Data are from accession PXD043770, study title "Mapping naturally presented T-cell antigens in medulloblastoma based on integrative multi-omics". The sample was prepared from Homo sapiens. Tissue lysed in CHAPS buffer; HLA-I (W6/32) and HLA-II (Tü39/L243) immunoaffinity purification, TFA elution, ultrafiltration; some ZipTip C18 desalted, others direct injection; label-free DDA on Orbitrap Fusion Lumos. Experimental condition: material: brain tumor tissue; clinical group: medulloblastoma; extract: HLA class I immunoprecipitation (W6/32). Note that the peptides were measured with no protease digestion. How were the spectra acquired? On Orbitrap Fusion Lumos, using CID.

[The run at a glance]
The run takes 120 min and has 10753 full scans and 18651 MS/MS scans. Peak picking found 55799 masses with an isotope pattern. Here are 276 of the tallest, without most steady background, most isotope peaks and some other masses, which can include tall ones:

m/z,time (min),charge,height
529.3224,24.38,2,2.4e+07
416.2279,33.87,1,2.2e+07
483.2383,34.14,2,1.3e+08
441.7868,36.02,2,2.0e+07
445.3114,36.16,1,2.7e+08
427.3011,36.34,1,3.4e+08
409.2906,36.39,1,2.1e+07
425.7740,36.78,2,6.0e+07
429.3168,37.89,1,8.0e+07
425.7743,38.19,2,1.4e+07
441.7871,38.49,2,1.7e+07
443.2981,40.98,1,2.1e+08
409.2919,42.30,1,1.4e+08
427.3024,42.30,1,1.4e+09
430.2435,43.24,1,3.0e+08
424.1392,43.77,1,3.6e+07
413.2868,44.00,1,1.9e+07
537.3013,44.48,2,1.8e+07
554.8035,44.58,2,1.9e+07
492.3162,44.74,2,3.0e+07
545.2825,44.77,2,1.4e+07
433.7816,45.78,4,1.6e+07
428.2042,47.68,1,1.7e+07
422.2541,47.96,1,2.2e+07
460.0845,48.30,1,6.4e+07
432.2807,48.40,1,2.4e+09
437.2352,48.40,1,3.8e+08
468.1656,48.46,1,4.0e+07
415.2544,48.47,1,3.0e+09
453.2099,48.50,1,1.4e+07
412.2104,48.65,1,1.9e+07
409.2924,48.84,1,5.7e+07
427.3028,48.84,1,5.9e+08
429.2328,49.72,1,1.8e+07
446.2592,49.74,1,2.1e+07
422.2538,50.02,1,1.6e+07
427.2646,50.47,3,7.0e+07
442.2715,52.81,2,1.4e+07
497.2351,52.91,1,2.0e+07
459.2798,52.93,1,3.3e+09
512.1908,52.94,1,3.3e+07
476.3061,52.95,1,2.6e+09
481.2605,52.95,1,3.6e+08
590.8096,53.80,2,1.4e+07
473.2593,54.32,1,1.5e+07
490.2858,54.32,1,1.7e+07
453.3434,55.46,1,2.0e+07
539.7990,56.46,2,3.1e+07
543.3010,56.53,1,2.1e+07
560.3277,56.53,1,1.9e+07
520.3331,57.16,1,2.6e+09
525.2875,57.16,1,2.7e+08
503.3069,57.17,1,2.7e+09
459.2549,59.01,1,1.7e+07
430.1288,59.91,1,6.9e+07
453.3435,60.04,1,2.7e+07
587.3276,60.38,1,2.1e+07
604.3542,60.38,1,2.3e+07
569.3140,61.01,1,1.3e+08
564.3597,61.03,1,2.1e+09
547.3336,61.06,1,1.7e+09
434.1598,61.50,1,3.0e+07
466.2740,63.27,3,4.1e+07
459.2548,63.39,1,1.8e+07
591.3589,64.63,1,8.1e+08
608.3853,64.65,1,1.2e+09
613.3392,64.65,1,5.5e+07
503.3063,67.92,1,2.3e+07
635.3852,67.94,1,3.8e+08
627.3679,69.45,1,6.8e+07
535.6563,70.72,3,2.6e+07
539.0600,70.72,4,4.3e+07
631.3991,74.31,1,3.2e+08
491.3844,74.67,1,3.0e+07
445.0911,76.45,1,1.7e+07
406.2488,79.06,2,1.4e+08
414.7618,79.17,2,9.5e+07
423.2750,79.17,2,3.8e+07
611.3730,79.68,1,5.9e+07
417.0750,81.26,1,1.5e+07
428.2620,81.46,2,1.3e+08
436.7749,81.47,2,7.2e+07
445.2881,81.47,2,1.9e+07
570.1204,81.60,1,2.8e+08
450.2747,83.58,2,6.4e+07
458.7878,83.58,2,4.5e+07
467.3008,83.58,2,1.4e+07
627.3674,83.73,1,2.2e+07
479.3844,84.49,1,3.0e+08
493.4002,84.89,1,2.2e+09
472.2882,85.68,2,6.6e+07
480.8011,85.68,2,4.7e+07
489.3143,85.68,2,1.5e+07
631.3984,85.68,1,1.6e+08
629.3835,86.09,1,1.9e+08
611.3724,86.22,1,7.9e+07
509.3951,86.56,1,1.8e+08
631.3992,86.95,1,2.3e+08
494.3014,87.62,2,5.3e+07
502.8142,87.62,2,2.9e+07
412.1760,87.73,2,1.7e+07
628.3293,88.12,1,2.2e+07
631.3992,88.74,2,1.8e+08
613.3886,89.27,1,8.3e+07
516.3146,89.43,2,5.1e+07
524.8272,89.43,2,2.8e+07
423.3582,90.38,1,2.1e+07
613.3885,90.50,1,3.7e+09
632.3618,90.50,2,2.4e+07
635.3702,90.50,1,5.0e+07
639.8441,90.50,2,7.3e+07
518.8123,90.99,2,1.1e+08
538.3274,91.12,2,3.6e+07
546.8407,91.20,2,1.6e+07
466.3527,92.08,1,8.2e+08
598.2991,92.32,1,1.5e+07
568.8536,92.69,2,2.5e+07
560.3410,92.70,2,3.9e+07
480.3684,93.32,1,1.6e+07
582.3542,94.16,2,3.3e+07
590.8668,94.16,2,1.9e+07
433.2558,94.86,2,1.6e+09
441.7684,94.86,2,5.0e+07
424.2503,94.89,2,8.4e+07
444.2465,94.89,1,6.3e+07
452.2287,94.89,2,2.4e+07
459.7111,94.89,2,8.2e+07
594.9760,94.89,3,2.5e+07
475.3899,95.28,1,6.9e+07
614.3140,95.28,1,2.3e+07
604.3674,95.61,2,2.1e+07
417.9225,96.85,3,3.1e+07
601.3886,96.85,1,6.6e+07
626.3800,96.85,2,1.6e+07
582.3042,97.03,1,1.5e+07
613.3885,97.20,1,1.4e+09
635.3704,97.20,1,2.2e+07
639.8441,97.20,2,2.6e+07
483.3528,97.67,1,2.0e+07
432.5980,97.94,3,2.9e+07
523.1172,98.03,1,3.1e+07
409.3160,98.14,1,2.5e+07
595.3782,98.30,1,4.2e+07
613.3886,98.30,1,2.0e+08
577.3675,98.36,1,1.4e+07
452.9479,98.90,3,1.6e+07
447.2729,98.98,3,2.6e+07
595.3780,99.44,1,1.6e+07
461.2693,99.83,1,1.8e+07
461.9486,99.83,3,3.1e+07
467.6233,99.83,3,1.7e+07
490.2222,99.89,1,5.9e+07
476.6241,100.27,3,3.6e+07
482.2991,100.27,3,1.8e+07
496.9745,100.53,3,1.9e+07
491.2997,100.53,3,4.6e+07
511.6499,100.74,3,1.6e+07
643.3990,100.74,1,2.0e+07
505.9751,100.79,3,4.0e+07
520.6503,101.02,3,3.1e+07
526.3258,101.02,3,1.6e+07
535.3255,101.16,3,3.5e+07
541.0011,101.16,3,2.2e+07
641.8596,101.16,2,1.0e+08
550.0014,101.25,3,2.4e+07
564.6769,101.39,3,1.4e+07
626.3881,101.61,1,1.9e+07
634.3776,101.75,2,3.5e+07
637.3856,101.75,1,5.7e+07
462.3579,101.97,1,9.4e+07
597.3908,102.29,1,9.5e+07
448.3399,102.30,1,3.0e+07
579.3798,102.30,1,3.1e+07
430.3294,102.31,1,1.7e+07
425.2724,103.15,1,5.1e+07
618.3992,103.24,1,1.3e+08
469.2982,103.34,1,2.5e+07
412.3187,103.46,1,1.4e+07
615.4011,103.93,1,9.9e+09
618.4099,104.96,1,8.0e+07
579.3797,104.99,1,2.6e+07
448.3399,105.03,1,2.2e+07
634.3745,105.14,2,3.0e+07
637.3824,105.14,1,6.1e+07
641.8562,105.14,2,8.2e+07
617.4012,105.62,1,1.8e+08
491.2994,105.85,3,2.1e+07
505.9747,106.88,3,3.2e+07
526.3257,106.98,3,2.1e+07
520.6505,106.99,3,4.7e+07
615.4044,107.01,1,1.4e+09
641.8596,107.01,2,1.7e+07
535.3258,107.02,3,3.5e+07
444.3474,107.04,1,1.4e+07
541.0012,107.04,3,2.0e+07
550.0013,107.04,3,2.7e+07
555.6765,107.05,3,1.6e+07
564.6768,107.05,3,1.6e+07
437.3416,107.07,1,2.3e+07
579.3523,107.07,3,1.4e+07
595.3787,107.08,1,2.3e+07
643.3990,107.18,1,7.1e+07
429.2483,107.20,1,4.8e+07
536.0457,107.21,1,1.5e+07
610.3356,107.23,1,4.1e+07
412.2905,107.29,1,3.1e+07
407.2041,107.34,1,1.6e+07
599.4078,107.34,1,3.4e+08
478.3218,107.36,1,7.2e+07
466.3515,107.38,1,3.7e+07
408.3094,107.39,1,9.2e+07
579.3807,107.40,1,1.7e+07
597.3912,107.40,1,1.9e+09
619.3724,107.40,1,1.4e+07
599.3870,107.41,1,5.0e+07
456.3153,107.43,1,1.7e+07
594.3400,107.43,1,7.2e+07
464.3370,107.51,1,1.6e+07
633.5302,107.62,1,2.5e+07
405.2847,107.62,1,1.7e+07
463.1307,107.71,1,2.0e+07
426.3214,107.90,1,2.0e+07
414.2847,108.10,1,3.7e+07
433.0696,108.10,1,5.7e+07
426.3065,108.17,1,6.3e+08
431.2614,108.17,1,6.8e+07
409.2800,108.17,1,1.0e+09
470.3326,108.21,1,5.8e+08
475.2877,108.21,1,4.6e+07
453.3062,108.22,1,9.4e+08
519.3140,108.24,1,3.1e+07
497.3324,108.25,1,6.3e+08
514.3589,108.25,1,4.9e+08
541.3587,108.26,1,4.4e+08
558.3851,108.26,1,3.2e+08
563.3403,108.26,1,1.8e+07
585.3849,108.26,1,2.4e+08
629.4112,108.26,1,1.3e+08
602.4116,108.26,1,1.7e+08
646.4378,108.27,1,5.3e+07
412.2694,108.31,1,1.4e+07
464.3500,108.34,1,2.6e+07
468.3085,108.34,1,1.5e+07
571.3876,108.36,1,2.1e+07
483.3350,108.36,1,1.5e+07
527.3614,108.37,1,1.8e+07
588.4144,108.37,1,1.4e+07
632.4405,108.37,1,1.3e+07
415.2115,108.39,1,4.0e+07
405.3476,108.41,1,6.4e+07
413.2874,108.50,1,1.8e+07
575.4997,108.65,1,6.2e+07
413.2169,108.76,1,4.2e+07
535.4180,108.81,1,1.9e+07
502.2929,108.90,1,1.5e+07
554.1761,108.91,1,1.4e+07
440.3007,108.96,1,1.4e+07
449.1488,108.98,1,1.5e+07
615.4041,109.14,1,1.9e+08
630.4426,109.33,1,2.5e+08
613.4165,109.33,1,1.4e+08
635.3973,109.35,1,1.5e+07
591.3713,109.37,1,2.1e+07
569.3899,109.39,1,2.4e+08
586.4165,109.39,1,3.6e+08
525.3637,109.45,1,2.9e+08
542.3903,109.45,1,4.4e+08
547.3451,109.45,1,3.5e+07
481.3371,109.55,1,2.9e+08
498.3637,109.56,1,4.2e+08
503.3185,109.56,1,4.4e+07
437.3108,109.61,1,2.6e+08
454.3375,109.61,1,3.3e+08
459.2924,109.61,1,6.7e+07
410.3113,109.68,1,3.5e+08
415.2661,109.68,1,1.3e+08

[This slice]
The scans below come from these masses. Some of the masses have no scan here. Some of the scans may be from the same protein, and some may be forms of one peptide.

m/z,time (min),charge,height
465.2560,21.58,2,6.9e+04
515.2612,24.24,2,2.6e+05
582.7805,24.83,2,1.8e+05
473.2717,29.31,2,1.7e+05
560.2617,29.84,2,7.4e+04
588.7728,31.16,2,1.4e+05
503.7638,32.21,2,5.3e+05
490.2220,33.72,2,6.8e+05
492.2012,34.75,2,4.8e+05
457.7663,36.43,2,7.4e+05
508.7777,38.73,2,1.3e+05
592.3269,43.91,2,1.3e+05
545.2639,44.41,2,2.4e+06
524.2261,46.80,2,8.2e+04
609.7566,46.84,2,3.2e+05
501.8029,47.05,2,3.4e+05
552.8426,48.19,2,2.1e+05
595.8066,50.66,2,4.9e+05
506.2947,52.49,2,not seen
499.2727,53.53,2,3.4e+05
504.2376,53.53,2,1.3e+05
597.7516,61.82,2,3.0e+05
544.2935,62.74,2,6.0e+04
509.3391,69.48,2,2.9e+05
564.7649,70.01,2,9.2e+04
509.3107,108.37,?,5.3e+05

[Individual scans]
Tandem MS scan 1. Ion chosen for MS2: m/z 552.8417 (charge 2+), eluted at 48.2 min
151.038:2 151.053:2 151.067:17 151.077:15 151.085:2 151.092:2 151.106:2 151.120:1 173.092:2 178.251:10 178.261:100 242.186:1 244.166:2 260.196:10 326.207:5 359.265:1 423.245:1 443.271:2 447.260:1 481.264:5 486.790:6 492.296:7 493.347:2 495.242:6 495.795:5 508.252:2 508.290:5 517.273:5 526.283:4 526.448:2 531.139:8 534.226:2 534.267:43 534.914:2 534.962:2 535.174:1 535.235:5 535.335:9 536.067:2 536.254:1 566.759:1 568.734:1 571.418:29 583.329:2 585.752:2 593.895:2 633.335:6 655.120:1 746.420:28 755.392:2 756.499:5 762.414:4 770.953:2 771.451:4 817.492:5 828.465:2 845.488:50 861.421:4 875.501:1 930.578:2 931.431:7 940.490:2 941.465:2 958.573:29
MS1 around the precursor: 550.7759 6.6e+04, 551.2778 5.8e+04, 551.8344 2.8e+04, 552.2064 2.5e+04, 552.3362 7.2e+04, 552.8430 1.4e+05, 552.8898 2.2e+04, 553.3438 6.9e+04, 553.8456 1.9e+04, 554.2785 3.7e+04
Identified fragments: 260.196 y2 +LK, 359.265 y3 +V, 571.418 y5 +VL, 534.267 b4, 633.335 b5 +V, 746.420 b6 +L, 845.488 b7 +V, 423.245 b7^2+, 958.573 b8 +L, 242.186 y2-18, 828.465 b7-17, 817.492 a7, 930.578 a8
Ranked matches:
- RVYDVLVLK | 0.99
Protein: Lymphocyte antigen 6 complex locus protein G6f (LY6G6F, Q5SQ64)

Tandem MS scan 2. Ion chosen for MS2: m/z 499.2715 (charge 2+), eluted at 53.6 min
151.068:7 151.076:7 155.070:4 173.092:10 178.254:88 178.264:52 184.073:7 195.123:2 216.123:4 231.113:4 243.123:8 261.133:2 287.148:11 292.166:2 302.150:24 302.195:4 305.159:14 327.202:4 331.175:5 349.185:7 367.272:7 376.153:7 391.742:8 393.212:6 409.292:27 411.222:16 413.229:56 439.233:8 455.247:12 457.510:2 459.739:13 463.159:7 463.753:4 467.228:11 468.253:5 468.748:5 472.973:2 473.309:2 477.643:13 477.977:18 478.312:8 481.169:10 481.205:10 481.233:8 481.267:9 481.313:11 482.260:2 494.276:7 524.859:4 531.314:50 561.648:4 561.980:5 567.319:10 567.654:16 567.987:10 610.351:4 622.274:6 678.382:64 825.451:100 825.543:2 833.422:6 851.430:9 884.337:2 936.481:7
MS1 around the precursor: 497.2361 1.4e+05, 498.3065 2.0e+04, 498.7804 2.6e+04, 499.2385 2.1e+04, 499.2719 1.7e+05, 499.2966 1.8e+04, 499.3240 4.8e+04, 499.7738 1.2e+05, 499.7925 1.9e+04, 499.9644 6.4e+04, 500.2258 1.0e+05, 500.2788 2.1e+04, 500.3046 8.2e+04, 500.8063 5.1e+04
Identified fragments: 531.314 y5, 678.382 y6 +F, 825.451 y7 +F, 413.229 y7^2+, 463.753 y8^2+ +T, 173.092 b2 +AT, 467.228 b4 +FF, 851.430 b8, 302.150 b3-18, 833.422 b8-18, 292.166 a3, 439.233 a4, 481.205 internal FFGE
Ranked matches:
- ATFFGEVVK | 0.99
Protein: Proteasome assembly chaperone 1 (PSMG1, O95456)

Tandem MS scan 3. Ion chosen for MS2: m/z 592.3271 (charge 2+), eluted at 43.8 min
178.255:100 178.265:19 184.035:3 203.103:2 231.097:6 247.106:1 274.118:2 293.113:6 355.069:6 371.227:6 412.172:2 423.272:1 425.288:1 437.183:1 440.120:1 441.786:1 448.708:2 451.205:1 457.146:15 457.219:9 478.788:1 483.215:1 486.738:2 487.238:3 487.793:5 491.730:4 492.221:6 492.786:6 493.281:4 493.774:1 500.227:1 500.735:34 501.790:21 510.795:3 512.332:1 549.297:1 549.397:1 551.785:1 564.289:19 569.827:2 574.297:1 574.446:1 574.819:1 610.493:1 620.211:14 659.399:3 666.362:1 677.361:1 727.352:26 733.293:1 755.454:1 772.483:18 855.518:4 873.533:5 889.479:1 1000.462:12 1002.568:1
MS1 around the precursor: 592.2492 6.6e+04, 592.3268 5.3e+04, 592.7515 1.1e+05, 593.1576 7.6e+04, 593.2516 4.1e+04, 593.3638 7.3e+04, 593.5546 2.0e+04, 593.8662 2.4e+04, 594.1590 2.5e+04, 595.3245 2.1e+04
Identified fragments: 412.172 y3 +TEY, 512.332 b4, 659.399 b5 +F, 772.483 b6 +I, 873.533 b7 +T, 1002.568 b8 +E, 501.790 b8^2+, 293.113 y2-18, 755.454 b6-17, 855.518 b7-18, 492.786 b8-18^2+, 493.281 b8-17^2+
Ranked matches:
- KRLNFITEY | 0.99
Protein: LIM domain kinase 1 (LIMK1, P53667)

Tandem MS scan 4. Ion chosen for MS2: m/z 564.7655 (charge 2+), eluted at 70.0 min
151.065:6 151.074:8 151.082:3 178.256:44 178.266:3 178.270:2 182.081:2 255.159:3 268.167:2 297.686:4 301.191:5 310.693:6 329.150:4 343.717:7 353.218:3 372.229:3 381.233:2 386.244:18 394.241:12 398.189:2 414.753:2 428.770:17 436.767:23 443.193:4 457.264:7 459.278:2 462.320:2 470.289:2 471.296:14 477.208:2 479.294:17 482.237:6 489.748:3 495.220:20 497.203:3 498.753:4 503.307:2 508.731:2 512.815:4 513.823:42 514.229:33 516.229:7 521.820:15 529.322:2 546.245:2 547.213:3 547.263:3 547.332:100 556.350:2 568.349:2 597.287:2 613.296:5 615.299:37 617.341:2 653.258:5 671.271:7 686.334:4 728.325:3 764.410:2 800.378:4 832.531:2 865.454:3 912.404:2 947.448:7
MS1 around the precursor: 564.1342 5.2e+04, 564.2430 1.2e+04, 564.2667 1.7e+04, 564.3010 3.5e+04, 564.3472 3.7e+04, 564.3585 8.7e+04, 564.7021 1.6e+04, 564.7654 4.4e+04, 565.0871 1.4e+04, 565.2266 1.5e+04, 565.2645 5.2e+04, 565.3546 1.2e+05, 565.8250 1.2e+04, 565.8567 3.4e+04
Identified fragments: 182.081 y1 +Y, 329.150 y2 +F, 443.193 y3 +N, 514.229 y4 +A, 613.296 y5 +V, 728.325 y6 +D, 516.229 b5, 615.299 b6 +V, 686.334 b7 +A, 800.378 b8 +N, 947.448 b9 +F, 497.203 y4-17, 597.287 b6-18
Ranked matches:
- ATDLDVANFY | 0.99
Protein: Gem-associated protein 7 (GEMIN7, Q9H840)

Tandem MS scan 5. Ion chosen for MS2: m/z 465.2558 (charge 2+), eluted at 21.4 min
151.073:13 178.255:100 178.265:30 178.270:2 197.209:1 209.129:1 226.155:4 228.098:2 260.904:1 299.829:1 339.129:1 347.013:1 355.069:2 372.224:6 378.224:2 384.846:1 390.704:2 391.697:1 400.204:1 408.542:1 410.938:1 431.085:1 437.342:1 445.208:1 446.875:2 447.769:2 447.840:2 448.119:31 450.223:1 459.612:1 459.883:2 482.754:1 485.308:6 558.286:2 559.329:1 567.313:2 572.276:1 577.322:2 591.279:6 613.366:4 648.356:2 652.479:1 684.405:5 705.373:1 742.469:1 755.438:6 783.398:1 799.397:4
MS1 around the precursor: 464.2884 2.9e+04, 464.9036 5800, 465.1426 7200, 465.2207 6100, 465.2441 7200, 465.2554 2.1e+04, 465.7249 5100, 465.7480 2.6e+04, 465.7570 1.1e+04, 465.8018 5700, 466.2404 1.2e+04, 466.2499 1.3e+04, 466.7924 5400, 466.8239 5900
Identified fragments: 372.224 y3 +PQK, 485.308 y4 +L, 613.366 y5 +Q, 684.405 y6 +A, 755.438 y7 +A, 378.224 y7^2+, 445.208 b5, 558.286 b6 +L, 783.398 b8 +PQ, 228.098 b3-18
Ranked matches:
- SSAAQLPQK | 0.90
Protein: Syndecan-3 (SDC3, O75056)

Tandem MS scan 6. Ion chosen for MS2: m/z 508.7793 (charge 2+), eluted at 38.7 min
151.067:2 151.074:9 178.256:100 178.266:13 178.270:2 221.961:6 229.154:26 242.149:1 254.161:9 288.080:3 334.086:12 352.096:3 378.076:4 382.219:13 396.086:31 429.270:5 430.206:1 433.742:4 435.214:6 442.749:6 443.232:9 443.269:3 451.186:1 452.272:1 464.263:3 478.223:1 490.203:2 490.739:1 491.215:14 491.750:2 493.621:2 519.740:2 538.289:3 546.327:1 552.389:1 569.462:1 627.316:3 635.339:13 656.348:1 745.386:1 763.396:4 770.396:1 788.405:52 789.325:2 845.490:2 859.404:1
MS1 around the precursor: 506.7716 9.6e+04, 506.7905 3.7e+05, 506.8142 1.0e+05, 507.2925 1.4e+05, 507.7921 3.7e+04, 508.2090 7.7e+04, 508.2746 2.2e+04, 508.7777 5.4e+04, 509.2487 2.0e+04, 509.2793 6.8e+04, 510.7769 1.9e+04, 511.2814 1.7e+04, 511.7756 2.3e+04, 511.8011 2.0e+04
Identified fragments: 229.154 y2 +PL, 538.289 y5 +PPD, 635.339 y6 +P, 763.396 y7 +Q, 254.161 b2 +RP, 382.219 b3 +Q, 788.405 b7, 443.232 b8^2+ +P, 745.386 y7-18, 656.348 b6-17, 770.396 b7-18
Ranked matches:
- RPQPPPDPL | 0.99
Protein: Fermitin family homolog 3 (FERMT3, Q86UX7)

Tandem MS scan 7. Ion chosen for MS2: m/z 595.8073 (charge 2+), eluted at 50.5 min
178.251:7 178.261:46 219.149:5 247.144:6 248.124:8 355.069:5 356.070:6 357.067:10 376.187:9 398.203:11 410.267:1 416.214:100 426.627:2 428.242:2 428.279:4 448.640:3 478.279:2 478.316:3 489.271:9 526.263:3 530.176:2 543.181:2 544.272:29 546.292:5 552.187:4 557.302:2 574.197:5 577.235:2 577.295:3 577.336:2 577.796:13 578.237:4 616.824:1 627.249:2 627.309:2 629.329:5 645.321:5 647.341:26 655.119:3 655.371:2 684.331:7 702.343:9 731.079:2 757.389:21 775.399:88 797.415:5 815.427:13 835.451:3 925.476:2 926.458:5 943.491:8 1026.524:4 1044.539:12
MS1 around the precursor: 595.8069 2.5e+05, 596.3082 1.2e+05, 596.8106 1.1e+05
Identified fragments: 248.124 y2 +TQ, 416.214 y4 +PA, 544.272 y5 +Q, 645.321 y6 +T, 702.343 y7 +G, 815.427 y8 +L, 247.144 b2 +FV, 376.187 b3 +E, 489.271 b4 +L, 546.292 b5 +G, 647.341 b6 +T, 775.399 b7 +Q, 943.491 b9 +PA, 1044.539 b10 +T, 398.203 y4-18, 526.263 y5-18, 627.309 y6-18, 684.331 y7-18, 797.415 y8-18, 629.329 b6-18, 757.389 b7-18, 925.476 b9-18, 926.458 b9-17, 1026.524 b10-18, 219.149 a2
Ranked matches:
- FVELGTQPATQ | 0.99
Protein: Apolipoprotein A-II (APOA2, P02652)

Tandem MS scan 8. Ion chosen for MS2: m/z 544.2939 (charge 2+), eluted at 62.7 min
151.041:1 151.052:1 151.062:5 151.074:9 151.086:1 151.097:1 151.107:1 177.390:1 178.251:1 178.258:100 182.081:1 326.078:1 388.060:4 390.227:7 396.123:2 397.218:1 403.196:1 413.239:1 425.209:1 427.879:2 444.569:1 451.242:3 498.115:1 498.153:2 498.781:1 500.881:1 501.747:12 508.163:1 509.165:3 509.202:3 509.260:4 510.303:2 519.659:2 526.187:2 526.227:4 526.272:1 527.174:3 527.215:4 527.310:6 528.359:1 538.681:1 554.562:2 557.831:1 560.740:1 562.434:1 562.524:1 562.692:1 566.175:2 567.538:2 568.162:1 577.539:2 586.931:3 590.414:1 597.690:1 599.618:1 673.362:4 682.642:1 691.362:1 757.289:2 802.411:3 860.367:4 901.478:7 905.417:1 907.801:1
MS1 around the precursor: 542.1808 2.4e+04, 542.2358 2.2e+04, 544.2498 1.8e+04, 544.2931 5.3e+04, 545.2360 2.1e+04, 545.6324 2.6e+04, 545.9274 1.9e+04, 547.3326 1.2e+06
Identified fragments: 397.218 y3 +LQH, 510.303 y4 +L, 673.362 y5 +Y, 802.411 y6 +E, 901.478 y7 +V, 451.242 y7^2+, 691.362 b6
Ranked matches:
- SVVEYLLQH | 0.75
Protein: Poly [ADP-ribose] polymerase tankyrase-2 (TNKS2, Q9H2K2), if the peptide is right

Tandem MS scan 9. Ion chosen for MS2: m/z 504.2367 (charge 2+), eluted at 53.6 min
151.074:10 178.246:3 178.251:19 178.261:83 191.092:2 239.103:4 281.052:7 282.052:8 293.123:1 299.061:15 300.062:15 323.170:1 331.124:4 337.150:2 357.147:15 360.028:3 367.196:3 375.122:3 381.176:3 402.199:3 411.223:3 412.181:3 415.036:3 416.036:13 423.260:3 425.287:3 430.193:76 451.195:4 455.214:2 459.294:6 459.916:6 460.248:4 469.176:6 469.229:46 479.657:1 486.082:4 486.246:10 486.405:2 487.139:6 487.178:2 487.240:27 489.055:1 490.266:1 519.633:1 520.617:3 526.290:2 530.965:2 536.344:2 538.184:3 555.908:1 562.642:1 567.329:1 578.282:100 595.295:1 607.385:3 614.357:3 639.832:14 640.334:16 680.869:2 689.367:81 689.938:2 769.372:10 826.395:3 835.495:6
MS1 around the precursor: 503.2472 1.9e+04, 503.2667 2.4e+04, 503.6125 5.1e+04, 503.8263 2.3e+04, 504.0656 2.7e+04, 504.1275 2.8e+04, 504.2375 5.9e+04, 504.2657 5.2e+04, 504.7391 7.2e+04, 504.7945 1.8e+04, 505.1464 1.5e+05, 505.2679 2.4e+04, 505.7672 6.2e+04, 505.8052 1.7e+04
Identified fragments: 239.103 y2 +GY, 578.282 y5 +PLE, 331.124 b3 +NTD, 430.193 b4 +V, 640.334 b6 +PL, 769.372 b7 +E, 826.395 b8 +G, 412.181 b4-18, 402.199 a4
Ranked matches:
- NTDVPLEGY | 0.99
Protein: Phosphatidylinositol 3,4,5-trisphosphate-dependent Rac exchanger 2 protein (PREX2, Q70Z35)

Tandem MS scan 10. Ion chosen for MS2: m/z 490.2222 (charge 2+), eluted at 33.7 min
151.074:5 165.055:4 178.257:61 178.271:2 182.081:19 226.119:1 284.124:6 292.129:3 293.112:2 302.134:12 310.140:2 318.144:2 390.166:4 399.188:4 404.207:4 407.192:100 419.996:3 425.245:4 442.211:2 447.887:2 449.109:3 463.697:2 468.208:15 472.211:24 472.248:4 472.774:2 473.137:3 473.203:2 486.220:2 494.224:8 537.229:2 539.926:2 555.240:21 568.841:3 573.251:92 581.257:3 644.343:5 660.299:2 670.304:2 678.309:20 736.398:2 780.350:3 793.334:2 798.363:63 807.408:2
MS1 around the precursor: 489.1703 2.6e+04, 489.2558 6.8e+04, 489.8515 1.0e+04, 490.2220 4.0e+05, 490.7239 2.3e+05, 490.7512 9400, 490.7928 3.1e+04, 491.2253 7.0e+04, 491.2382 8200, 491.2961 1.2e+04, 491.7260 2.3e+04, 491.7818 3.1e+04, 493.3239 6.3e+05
Identified fragments: 182.081 y1 +Y, 310.140 y2 +Q, 407.192 y3 +P, 494.224 y4 +S, 581.257 y5 +S, 678.309 y6 +P, 793.334 y7 +D, 302.134 b3 +VSD, 399.188 b4 +P, 486.220 b5 +S, 573.251 b6 +S, 670.304 b7 +P, 798.363 b8 +Q, 292.129 y2-18, 293.112 y2-17, 390.166 y3-17, 660.299 y6-18, 284.124 b3-18, 468.208 b5-18, 555.240 b6-18, 780.350 b8-18, 226.119 internal PQ
Ranked matches:
- VSDPSSPQY | 0.99
Protein: Tripeptidyl-peptidase 1 (TPP1, O14773)

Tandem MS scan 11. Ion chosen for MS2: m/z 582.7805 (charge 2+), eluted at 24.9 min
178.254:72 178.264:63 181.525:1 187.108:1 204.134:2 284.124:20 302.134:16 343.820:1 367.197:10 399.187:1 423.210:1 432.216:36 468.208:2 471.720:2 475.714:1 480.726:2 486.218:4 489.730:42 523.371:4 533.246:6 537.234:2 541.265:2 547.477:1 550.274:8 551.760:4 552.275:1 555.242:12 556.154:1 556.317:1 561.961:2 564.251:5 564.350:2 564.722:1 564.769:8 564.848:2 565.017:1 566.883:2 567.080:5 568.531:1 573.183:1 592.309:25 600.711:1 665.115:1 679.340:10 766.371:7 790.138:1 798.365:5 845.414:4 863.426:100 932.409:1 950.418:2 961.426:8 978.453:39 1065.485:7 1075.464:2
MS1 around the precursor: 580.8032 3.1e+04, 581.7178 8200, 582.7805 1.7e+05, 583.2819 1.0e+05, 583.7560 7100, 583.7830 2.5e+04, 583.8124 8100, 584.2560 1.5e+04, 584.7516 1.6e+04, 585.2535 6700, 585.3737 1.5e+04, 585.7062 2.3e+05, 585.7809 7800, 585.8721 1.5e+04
Relative to scan 10, this peptide measures about 185.12 Da heavier. Recurring here: that scan's b3, b4, b5 and b8. Shifted by that mass: scan 10's y1 to 367.197 (y3 here), y3 to 592.309 (y5 here), y4 to 679.340 (y6 here), y5 to 766.371 (y7 here), y6 to 863.426 (y8 here).
Identified fragments: 204.134 y2 +GK, 367.197 y3 +Y, 592.309 y5 +PQ, 679.340 y6 +S, 766.371 y7 +S, 863.426 y8 +P, 432.216 y8^2+, 978.453 y9 +D, 489.730 y9^2+, 1065.485 y10 +S, 533.246 y10^2+, 187.108 b2 +VS, 302.134 b3 +D, 399.187 b4 +P, 486.218 b5 +S, 798.365 b8 +SPQ, 961.426 b9 +Y, 845.414 y8-18, 423.210 y8-18^2+, 480.726 y9-18^2+, 284.124 b3-18, 468.208 b5-18, 555.242 b6-18
Ranked matches:
- VSDPSSPQYGK | 0.99
Protein: Tripeptidyl-peptidase 1 (TPP1, O14773)

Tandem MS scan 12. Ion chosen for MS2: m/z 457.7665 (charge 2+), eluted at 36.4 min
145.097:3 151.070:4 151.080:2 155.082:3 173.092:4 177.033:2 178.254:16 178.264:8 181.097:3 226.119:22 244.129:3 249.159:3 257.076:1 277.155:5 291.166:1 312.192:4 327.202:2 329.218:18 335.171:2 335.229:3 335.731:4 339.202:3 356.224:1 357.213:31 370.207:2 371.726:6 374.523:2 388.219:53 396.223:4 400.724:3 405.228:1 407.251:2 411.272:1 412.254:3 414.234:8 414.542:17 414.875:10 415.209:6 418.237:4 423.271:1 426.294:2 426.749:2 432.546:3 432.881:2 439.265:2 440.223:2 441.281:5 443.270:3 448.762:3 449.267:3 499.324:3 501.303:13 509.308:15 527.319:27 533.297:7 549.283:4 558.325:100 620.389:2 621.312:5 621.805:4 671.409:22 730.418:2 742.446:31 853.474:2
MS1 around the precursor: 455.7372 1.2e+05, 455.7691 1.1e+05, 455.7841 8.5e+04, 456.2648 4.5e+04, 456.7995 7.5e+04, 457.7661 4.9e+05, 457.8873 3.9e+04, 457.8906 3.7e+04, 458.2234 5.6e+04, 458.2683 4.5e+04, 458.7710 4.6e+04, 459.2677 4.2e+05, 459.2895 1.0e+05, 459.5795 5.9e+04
Identified fragments: 291.166 y3 +SGK, 388.219 y4 +P, 501.303 y5 +I, 558.325 y6 +G, 671.409 y7 +L, 742.446 y8 +A, 371.726 y8^2+, 173.092 b2 +AT, 244.129 b3 +A, 357.213 b4 +L, 414.234 b5 +G, 527.319 b6 +I, 370.207 y4-18, 327.202 y7-18^2+, 155.082 b2-18, 226.119 b3-18, 339.202 b4-18, 396.223 b5-18, 509.308 b6-18, 145.097 a2, 329.218 a4, 499.324 a6, 448.762 precursor-18^2+, 449.267 precursor-18^2+ isotope
Ranked matches:
- ATALGIPSGK | 0.90
Protein: Kazrin (KAZN, Q674X7)

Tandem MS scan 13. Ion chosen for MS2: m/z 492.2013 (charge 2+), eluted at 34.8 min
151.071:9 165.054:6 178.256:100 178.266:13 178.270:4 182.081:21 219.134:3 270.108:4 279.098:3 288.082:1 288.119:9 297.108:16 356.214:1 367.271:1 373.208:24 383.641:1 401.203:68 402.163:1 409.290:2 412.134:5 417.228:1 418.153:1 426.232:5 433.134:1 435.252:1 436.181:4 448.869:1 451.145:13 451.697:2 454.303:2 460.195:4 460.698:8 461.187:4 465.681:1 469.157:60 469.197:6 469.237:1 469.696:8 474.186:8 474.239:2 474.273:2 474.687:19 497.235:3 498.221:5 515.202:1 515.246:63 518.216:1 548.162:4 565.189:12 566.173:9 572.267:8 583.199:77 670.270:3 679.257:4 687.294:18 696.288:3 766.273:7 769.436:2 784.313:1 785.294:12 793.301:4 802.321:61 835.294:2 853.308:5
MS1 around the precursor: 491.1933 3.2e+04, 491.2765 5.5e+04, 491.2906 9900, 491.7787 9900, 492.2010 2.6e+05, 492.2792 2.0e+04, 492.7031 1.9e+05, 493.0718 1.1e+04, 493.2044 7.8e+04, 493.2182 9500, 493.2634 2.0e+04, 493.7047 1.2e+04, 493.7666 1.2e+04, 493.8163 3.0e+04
Identified fragments: 182.081 y1 +Y, 297.108 y2 +D, 412.134 y3 +D, 469.157 y4 +G, 583.199 y5 +N, 696.288 y6 +I, 288.119 b3 +ATD, 401.203 b4 +I, 515.246 b5 +N, 572.267 b6 +G, 687.294 b7 +D, 802.321 b8 +D, 279.098 y2-18, 451.145 y4-18, 565.189 y5-18, 566.173 y5-17, 679.257 y6-17, 793.301 y7-18, 270.108 b3-18, 497.235 b5-18, 498.221 b5-17, 670.270 b7-17, 784.313 b8-18, 785.294 b8-17, 373.208 a4, 288.082 internal GDD
Ranked matches:
- ATDINGDDY | 0.99
Protein: Integrin alpha-V (ITGAV, P06756)

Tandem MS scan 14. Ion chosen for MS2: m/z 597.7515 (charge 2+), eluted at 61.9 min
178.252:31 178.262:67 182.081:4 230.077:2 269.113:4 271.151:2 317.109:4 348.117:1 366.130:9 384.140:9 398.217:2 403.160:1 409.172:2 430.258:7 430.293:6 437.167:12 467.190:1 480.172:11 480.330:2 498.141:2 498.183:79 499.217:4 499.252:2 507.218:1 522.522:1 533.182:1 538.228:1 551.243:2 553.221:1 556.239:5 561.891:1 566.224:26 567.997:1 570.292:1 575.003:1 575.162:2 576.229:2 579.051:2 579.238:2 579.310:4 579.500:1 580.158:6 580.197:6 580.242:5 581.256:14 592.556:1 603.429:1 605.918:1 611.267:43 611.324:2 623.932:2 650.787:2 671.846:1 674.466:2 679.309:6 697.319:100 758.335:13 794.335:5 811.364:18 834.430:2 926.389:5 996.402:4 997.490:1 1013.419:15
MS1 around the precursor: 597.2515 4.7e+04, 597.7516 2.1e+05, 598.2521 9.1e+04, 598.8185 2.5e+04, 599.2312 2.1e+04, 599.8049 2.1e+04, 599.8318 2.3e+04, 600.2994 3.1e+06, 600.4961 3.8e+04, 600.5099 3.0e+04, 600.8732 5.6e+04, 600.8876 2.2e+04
Identified fragments: 182.081 y1 +Y, 269.113 y2 +S, 384.140 y3 +D, 498.183 y4 +N, 611.267 y5 +L, 758.335 y6 +F, 366.130 b3 +YSD, 437.167 b4 +A, 697.319 b6 +FL, 811.364 b7 +N, 926.389 b8 +D, 1013.419 b9 +S, 480.172 y4-18, 348.117 b3-18, 566.224 b5-18, 679.309 b6-18, 794.335 b7-17, 996.402 b9-17, 409.172 a4, 230.077 internal ND, 317.109 internal NDS
Ranked matches:
- YSDAFLNDSY | 0.99
Protein: Cohesin subunit SA-2 (STAG2, Q8N3U4) (or a close relative)

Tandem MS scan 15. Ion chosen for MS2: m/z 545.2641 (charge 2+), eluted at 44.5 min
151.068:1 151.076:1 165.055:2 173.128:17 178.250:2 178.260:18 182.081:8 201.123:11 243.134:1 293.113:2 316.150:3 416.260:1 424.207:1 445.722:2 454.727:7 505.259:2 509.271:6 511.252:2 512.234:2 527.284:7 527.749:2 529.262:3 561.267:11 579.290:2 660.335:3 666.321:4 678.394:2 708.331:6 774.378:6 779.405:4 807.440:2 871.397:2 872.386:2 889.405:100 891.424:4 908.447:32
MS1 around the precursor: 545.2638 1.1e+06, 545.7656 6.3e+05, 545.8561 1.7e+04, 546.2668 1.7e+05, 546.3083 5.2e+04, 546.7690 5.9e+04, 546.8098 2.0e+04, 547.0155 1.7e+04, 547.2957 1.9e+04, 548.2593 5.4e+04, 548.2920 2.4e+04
Identified fragments: 182.081 y1 +Y, 424.207 y3 +LE, 561.267 y4 +H, 660.335 y5 +V, 774.378 y6 +N, 889.405 y7 +D, 201.123 b2 +TV, 316.150 b3 +D, 529.262 b5 +NV, 666.321 b6 +H, 779.405 b7 +L, 908.447 b8 +E, 454.727 b8^2+, 293.113 y2-18, 871.397 y7-18, 872.386 y7-17, 511.252 b5-18, 512.234 b5-17, 891.424 b8-17, 445.722 b8-18^2+, 173.128 a2, 243.134 internal LE
Ranked matches:
- TVDNVHLEY | 0.99
Protein: Phosphatidylinositol 3,4,5-trisphosphate-dependent Rac exchanger 2 protein (PREX2, Q70Z35)

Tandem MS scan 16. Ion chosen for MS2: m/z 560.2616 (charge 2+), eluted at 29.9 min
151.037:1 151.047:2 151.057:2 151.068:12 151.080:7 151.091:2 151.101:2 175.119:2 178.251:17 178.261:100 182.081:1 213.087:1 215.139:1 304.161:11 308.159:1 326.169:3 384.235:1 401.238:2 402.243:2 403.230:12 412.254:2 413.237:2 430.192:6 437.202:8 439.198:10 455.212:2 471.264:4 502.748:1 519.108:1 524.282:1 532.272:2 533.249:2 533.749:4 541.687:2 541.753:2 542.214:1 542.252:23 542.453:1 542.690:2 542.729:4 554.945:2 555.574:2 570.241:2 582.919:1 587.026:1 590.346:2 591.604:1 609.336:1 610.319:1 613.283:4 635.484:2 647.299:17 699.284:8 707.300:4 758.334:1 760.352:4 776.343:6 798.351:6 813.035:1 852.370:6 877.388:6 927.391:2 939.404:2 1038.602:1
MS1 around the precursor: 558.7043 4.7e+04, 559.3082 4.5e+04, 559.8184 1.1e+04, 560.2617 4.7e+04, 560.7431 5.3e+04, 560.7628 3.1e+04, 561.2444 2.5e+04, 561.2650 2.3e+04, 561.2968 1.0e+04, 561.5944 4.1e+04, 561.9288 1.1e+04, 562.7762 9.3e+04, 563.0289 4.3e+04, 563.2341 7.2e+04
Identified fragments: 175.119 y1 +R, 304.161 y2 +E, 403.230 y3 +V, 532.272 y4 +E, 647.299 y5 +D, 776.343 y6 +E, 877.388 y7 +T, 439.198 y7^2+, 758.334 y6-18, 430.192 y7-18^2+, 326.169 b3-18, 455.212 b4-18, 570.241 b5-18, 699.284 b6-18, 798.351 b7-18, 927.391 b8-18, 215.139 a2
Ranked matches:
- ELTEDEVER | 0.99
Protein: Small ribosomal subunit protein uS13 (RPS18, P62269)

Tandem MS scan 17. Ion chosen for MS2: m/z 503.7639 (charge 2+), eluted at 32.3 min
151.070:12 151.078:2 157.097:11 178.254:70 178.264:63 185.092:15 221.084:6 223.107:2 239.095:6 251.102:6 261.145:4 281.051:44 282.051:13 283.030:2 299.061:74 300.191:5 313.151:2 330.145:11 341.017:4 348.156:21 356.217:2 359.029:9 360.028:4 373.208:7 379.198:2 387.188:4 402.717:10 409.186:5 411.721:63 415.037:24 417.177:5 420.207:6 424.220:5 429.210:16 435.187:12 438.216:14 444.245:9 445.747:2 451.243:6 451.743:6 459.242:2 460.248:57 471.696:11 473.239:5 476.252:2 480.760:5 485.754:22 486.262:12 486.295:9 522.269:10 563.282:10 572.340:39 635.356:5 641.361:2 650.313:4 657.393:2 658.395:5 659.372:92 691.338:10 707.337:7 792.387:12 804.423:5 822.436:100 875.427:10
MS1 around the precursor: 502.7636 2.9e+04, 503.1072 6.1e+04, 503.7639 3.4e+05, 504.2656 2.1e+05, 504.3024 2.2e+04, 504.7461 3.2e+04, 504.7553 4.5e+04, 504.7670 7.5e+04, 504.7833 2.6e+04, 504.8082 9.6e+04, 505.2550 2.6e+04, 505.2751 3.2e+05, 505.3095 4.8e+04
Identified fragments: 300.191 y3 +PAL, 444.245 y5 +SG, 572.340 y6 +K, 659.372 y7 +S, 822.436 y8 +Y, 411.721 y8^2+, 460.248 y9^2+ +P, 185.092 b2 +SP, 348.156 b3 +Y, 435.187 b4 +S, 563.282 b5 +K, 650.313 b6 +S, 707.337 b7 +G, 875.427 b9 +PA, 438.216 b9^2+, 641.361 y7-18, 804.423 y8-18, 402.717 y8-18^2+, 451.243 y9-18^2+, 330.145 b3-18, 417.177 b4-18, 429.210 b9-18^2+, 157.097 a2, 223.107 internal YS-28, 251.102 internal YS, 313.151 internal SGPA, 379.198 internal YSK, 476.252 internal PYSK, 451.743 y9-18^2+ isotope
Ranked matches:
- SPYSKSGPAL | 0.99
Protein: Catenin delta-2 (CTNND2, Q9UQB3)

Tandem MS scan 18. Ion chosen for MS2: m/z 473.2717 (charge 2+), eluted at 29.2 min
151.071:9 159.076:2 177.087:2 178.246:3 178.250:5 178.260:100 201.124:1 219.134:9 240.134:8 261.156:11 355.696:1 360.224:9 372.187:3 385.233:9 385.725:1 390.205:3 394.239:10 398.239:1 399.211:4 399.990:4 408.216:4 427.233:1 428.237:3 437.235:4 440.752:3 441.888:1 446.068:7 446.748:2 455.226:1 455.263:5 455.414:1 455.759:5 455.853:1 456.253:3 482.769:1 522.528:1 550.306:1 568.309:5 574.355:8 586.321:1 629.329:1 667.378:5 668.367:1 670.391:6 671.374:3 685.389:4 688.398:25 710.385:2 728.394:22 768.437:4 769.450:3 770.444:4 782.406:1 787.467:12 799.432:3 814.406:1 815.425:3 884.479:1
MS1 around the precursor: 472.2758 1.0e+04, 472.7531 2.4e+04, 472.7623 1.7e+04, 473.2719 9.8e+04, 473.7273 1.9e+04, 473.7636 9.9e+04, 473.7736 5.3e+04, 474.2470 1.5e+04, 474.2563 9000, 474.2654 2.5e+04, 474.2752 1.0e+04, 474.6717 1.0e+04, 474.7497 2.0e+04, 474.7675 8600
Identified fragments: 261.156 y2 +NK, 360.224 y3 +V, 574.355 y5 +TL, 688.398 y6 +N, 787.467 y7 +V, 394.239 y7^2+, 159.076 b2 +AS, 372.187 b4 +VN, 586.321 b6 +TL, 685.389 b7 +V, 799.432 b8 +N, 670.391 y6-18, 671.374 y6-17, 769.450 y7-18, 770.444 y7-17, 385.233 y7-18^2+, 385.725 y7-17^2+, 240.134 b3-18, 455.226 b5-18, 568.309 b6-18, 667.378 b7-18, 668.367 b7-17, 782.406 b8-17
Ranked matches:
- ASVNTLVNK | 0.99
Protein: Arfaptin-1 (ARFIP1, P53367)

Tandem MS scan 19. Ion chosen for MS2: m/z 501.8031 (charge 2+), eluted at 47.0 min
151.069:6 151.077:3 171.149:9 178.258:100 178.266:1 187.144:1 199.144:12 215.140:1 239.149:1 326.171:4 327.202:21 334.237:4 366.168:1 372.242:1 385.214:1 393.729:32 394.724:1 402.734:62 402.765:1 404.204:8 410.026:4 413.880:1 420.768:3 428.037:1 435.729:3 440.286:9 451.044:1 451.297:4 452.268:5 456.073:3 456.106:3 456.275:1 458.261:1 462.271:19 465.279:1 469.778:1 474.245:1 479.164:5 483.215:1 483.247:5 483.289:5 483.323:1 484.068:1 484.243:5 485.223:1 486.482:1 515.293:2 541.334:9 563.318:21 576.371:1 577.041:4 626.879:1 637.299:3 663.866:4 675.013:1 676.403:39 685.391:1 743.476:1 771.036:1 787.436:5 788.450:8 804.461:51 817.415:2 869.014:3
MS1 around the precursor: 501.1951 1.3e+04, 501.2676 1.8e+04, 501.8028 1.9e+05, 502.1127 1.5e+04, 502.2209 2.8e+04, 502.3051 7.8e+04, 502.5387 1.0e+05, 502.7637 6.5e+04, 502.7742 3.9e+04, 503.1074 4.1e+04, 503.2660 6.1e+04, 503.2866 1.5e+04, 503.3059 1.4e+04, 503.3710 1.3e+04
Identified fragments: 462.271 y4, 563.318 y5 +T, 676.403 y6 +I, 804.461 y7 +Q, 402.734 y7^2+, 452.268 y8^2+ +V, 199.144 b2 +VV, 327.202 b3 +Q, 440.286 b4 +I, 541.334 b5 +T, 787.436 y7-17, 393.729 y7-18^2+, 171.149 a2, 187.144 internal IT-28, 215.140 internal IT
Ranked matches:
- VVQITPAFK | 0.99
Protein: Putative nucleotidyltransferase MAB21L1 (MAB21L1, Q13394) (or a close relative)

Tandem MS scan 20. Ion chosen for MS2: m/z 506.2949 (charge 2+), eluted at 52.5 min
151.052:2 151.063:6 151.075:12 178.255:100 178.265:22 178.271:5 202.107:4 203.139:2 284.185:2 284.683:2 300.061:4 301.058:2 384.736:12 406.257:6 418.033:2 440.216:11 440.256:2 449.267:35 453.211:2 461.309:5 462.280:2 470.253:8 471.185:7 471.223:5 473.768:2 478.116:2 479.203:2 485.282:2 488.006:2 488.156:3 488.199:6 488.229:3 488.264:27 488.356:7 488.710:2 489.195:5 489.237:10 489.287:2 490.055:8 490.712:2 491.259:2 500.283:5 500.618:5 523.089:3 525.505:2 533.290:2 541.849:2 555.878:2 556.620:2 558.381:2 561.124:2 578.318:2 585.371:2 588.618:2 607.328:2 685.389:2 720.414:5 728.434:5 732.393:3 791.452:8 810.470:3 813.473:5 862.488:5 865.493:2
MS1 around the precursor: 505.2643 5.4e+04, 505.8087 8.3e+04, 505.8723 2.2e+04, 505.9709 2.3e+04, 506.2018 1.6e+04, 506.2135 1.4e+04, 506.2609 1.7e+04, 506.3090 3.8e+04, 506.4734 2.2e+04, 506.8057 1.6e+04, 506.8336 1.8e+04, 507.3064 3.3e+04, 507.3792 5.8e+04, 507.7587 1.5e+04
Identified fragments: no ion series assigned
Ranked matches: not identified

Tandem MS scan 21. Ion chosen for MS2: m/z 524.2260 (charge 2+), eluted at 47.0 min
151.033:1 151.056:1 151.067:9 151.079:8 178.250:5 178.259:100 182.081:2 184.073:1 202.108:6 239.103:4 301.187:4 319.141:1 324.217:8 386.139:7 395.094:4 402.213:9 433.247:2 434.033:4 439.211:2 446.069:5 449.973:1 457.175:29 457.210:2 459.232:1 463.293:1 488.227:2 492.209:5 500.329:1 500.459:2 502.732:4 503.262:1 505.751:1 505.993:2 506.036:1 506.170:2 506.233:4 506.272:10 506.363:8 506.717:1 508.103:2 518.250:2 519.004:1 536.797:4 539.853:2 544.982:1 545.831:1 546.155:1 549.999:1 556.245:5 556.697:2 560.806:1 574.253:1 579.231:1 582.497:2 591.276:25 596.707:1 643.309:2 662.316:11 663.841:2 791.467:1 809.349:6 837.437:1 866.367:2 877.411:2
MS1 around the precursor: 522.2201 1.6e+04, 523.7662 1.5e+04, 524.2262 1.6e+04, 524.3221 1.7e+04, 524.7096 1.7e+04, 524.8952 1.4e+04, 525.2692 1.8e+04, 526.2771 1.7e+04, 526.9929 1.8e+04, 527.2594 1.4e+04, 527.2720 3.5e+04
Identified fragments: 182.081 y1 +Y, 239.103 y2 +G, 386.139 y3 +M(ox), 457.175 y4 +A, 556.245 y5 +V, 492.209 b4, 591.276 b5 +V, 662.316 b6 +A, 809.349 b7 +M(ox), 866.367 b8 +G, 574.253 b5-17
Ranked matches:
- FSEQVAM(ox)GY | 0.99
Protein: Protein RCC2 (RCC2, Q9P258)

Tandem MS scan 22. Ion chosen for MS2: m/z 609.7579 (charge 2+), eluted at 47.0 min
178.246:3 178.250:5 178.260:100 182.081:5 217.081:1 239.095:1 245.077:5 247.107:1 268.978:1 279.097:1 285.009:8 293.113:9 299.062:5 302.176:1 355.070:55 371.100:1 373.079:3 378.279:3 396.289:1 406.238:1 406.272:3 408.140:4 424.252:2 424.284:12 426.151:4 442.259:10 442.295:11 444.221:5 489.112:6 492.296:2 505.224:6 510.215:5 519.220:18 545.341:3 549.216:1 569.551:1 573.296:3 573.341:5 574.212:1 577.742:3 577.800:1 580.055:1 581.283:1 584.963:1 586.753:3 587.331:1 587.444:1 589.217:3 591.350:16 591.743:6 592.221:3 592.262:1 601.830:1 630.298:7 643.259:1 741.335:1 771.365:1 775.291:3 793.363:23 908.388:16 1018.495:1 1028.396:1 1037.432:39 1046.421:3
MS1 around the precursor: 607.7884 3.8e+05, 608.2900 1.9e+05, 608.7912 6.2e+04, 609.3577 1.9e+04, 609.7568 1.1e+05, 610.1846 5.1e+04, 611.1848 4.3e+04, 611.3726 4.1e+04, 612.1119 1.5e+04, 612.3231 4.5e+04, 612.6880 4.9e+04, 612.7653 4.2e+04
Identified fragments: 182.081 y1 +Y, 426.151 y3 +DE, 589.217 y4 +Y, 775.291 y5 +W, 1046.421 y7 +DR, 444.221 b4, 630.298 b5 +W, 793.363 b6 +Y, 908.388 b7 +D, 1037.432 b8 +E, 519.220 b8^2+, 293.113 y2-18, 408.140 y3-18, 510.215 b8-18^2+
Ranked matches:
- ATDRWYDEY | 0.99
Protein: Peroxisomal targeting signal 1 receptor (PEX5, P50542)

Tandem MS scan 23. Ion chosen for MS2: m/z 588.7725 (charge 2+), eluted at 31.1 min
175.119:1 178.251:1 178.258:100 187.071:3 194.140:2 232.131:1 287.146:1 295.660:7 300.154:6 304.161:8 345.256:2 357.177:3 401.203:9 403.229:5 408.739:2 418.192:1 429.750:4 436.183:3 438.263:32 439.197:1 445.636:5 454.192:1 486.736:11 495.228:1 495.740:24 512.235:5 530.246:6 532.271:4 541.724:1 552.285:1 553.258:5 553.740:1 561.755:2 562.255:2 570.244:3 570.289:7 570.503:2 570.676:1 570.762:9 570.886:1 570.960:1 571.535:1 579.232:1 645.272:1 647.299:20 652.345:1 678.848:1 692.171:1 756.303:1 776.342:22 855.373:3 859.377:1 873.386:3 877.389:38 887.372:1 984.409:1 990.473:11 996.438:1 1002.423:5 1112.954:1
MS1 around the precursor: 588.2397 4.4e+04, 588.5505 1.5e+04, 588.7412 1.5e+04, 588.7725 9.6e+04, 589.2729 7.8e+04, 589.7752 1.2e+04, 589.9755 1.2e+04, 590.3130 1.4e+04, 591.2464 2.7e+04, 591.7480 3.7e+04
Relative to scan 16, the neutral mass is about 57.02 Da heavier. Shared peaks include that scan's y1, y2, y3, y4, y5, y6, y7 and y7^2+.
Identified fragments: 175.119 y1 +R, 304.161 y2 +E, 403.229 y3 +V, 532.271 y4 +E, 647.299 y5 +D, 776.342 y6 +E, 877.389 y7 +T, 439.197 y7^2+, 990.473 y8 +L, 495.740 y8^2+, 187.071 b2 +GE, 300.154 b3 +L, 401.203 b4 +T, 530.246 b5 +E, 645.272 b6 +D, 873.386 b8 +EV, 1002.423 b9 +E, 859.377 y7-18, 486.736 y8-18^2+, 512.235 b5-18, 756.303 b7-18, 855.373 b8-18, 984.409 b9-18
Ranked matches:
- GELTEDEVER | 0.99
Protein: Small ribosomal subunit protein uS13 (RPS18, P62269)

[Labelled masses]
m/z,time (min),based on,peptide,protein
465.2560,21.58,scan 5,SSAAQLPQK,SDC3
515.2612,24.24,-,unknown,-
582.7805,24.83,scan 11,VSDPSSPQYGK,TPP1
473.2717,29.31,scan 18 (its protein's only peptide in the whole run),ASVNTLVNK,ARFIP1 (rests on one peptide)
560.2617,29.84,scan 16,ELTEDEVER,RPS18
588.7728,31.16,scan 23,GELTEDEVER,RPS18
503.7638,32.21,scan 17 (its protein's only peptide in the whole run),SPYSKSGPAL,CTNND2 (rests on one peptide)
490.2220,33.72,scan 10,VSDPSSPQY,TPP1
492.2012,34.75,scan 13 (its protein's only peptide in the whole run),ATDINGDDY,ITGAV (rests on one peptide)
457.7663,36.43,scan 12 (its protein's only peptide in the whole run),ATALGIPSGK,KAZN (rests on one peptide)
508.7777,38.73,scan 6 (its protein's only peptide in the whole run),RPQPPPDPL,FERMT3 (rests on one peptide)
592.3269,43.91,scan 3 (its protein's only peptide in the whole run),KRLNFITEY,LIMK1 (rests on one peptide)
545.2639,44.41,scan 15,TVDNVHLEY,PREX2
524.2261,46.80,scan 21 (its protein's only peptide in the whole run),FSEQVAM(ox)GY,RCC2 (rests on one peptide)
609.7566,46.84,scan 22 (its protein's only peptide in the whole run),ATDRWYDEY,PEX5 (rests on one peptide)
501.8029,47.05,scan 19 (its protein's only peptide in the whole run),VVQITPAFK,MAB21L1 (or a close relative) (rests on one peptide)
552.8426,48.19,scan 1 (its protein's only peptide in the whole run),RVYDVLVLK,LY6G6F (rests on one peptide)
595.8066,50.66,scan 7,FVELGTQPATQ,APOA2
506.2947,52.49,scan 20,unknown,-
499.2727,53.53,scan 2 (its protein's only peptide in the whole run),ATFFGEVVK,PSMG1 (rests on one peptide)
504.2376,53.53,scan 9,NTDVPLEGY,PREX2
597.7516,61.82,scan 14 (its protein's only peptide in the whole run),YSDAFLNDSY,STAG2 (or a close relative) (rests on one peptide)
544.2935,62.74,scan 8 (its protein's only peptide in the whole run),SVVEYLLQH (uncertain),"TNKS2, if the peptide is right (rests on one peptide)"
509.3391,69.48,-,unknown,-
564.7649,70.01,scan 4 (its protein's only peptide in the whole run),ATDLDVANFY,GEMIN7 (rests on one peptide)
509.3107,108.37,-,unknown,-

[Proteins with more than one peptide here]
- Scans 9 and 15: 2 peptides of Phosphatidylinositol 3,4,5-trisphosphate-dependent Rac exchanger 2 protein (PREX2, Q70Z35). These scans cover residues 157-165 and 811-819 of its 1606 residues.
- Scans 10 and 11: 2 peptides of Tripeptidyl-peptidase 1 (TPP1, O14773). These scans cover residues 68-78 of its 563 residues.
- Scans 16 and 23: 2 peptides of Small ribosomal subunit protein uS13 (RPS18, P62269). These scans cover residues 57-66 of its 152 residues.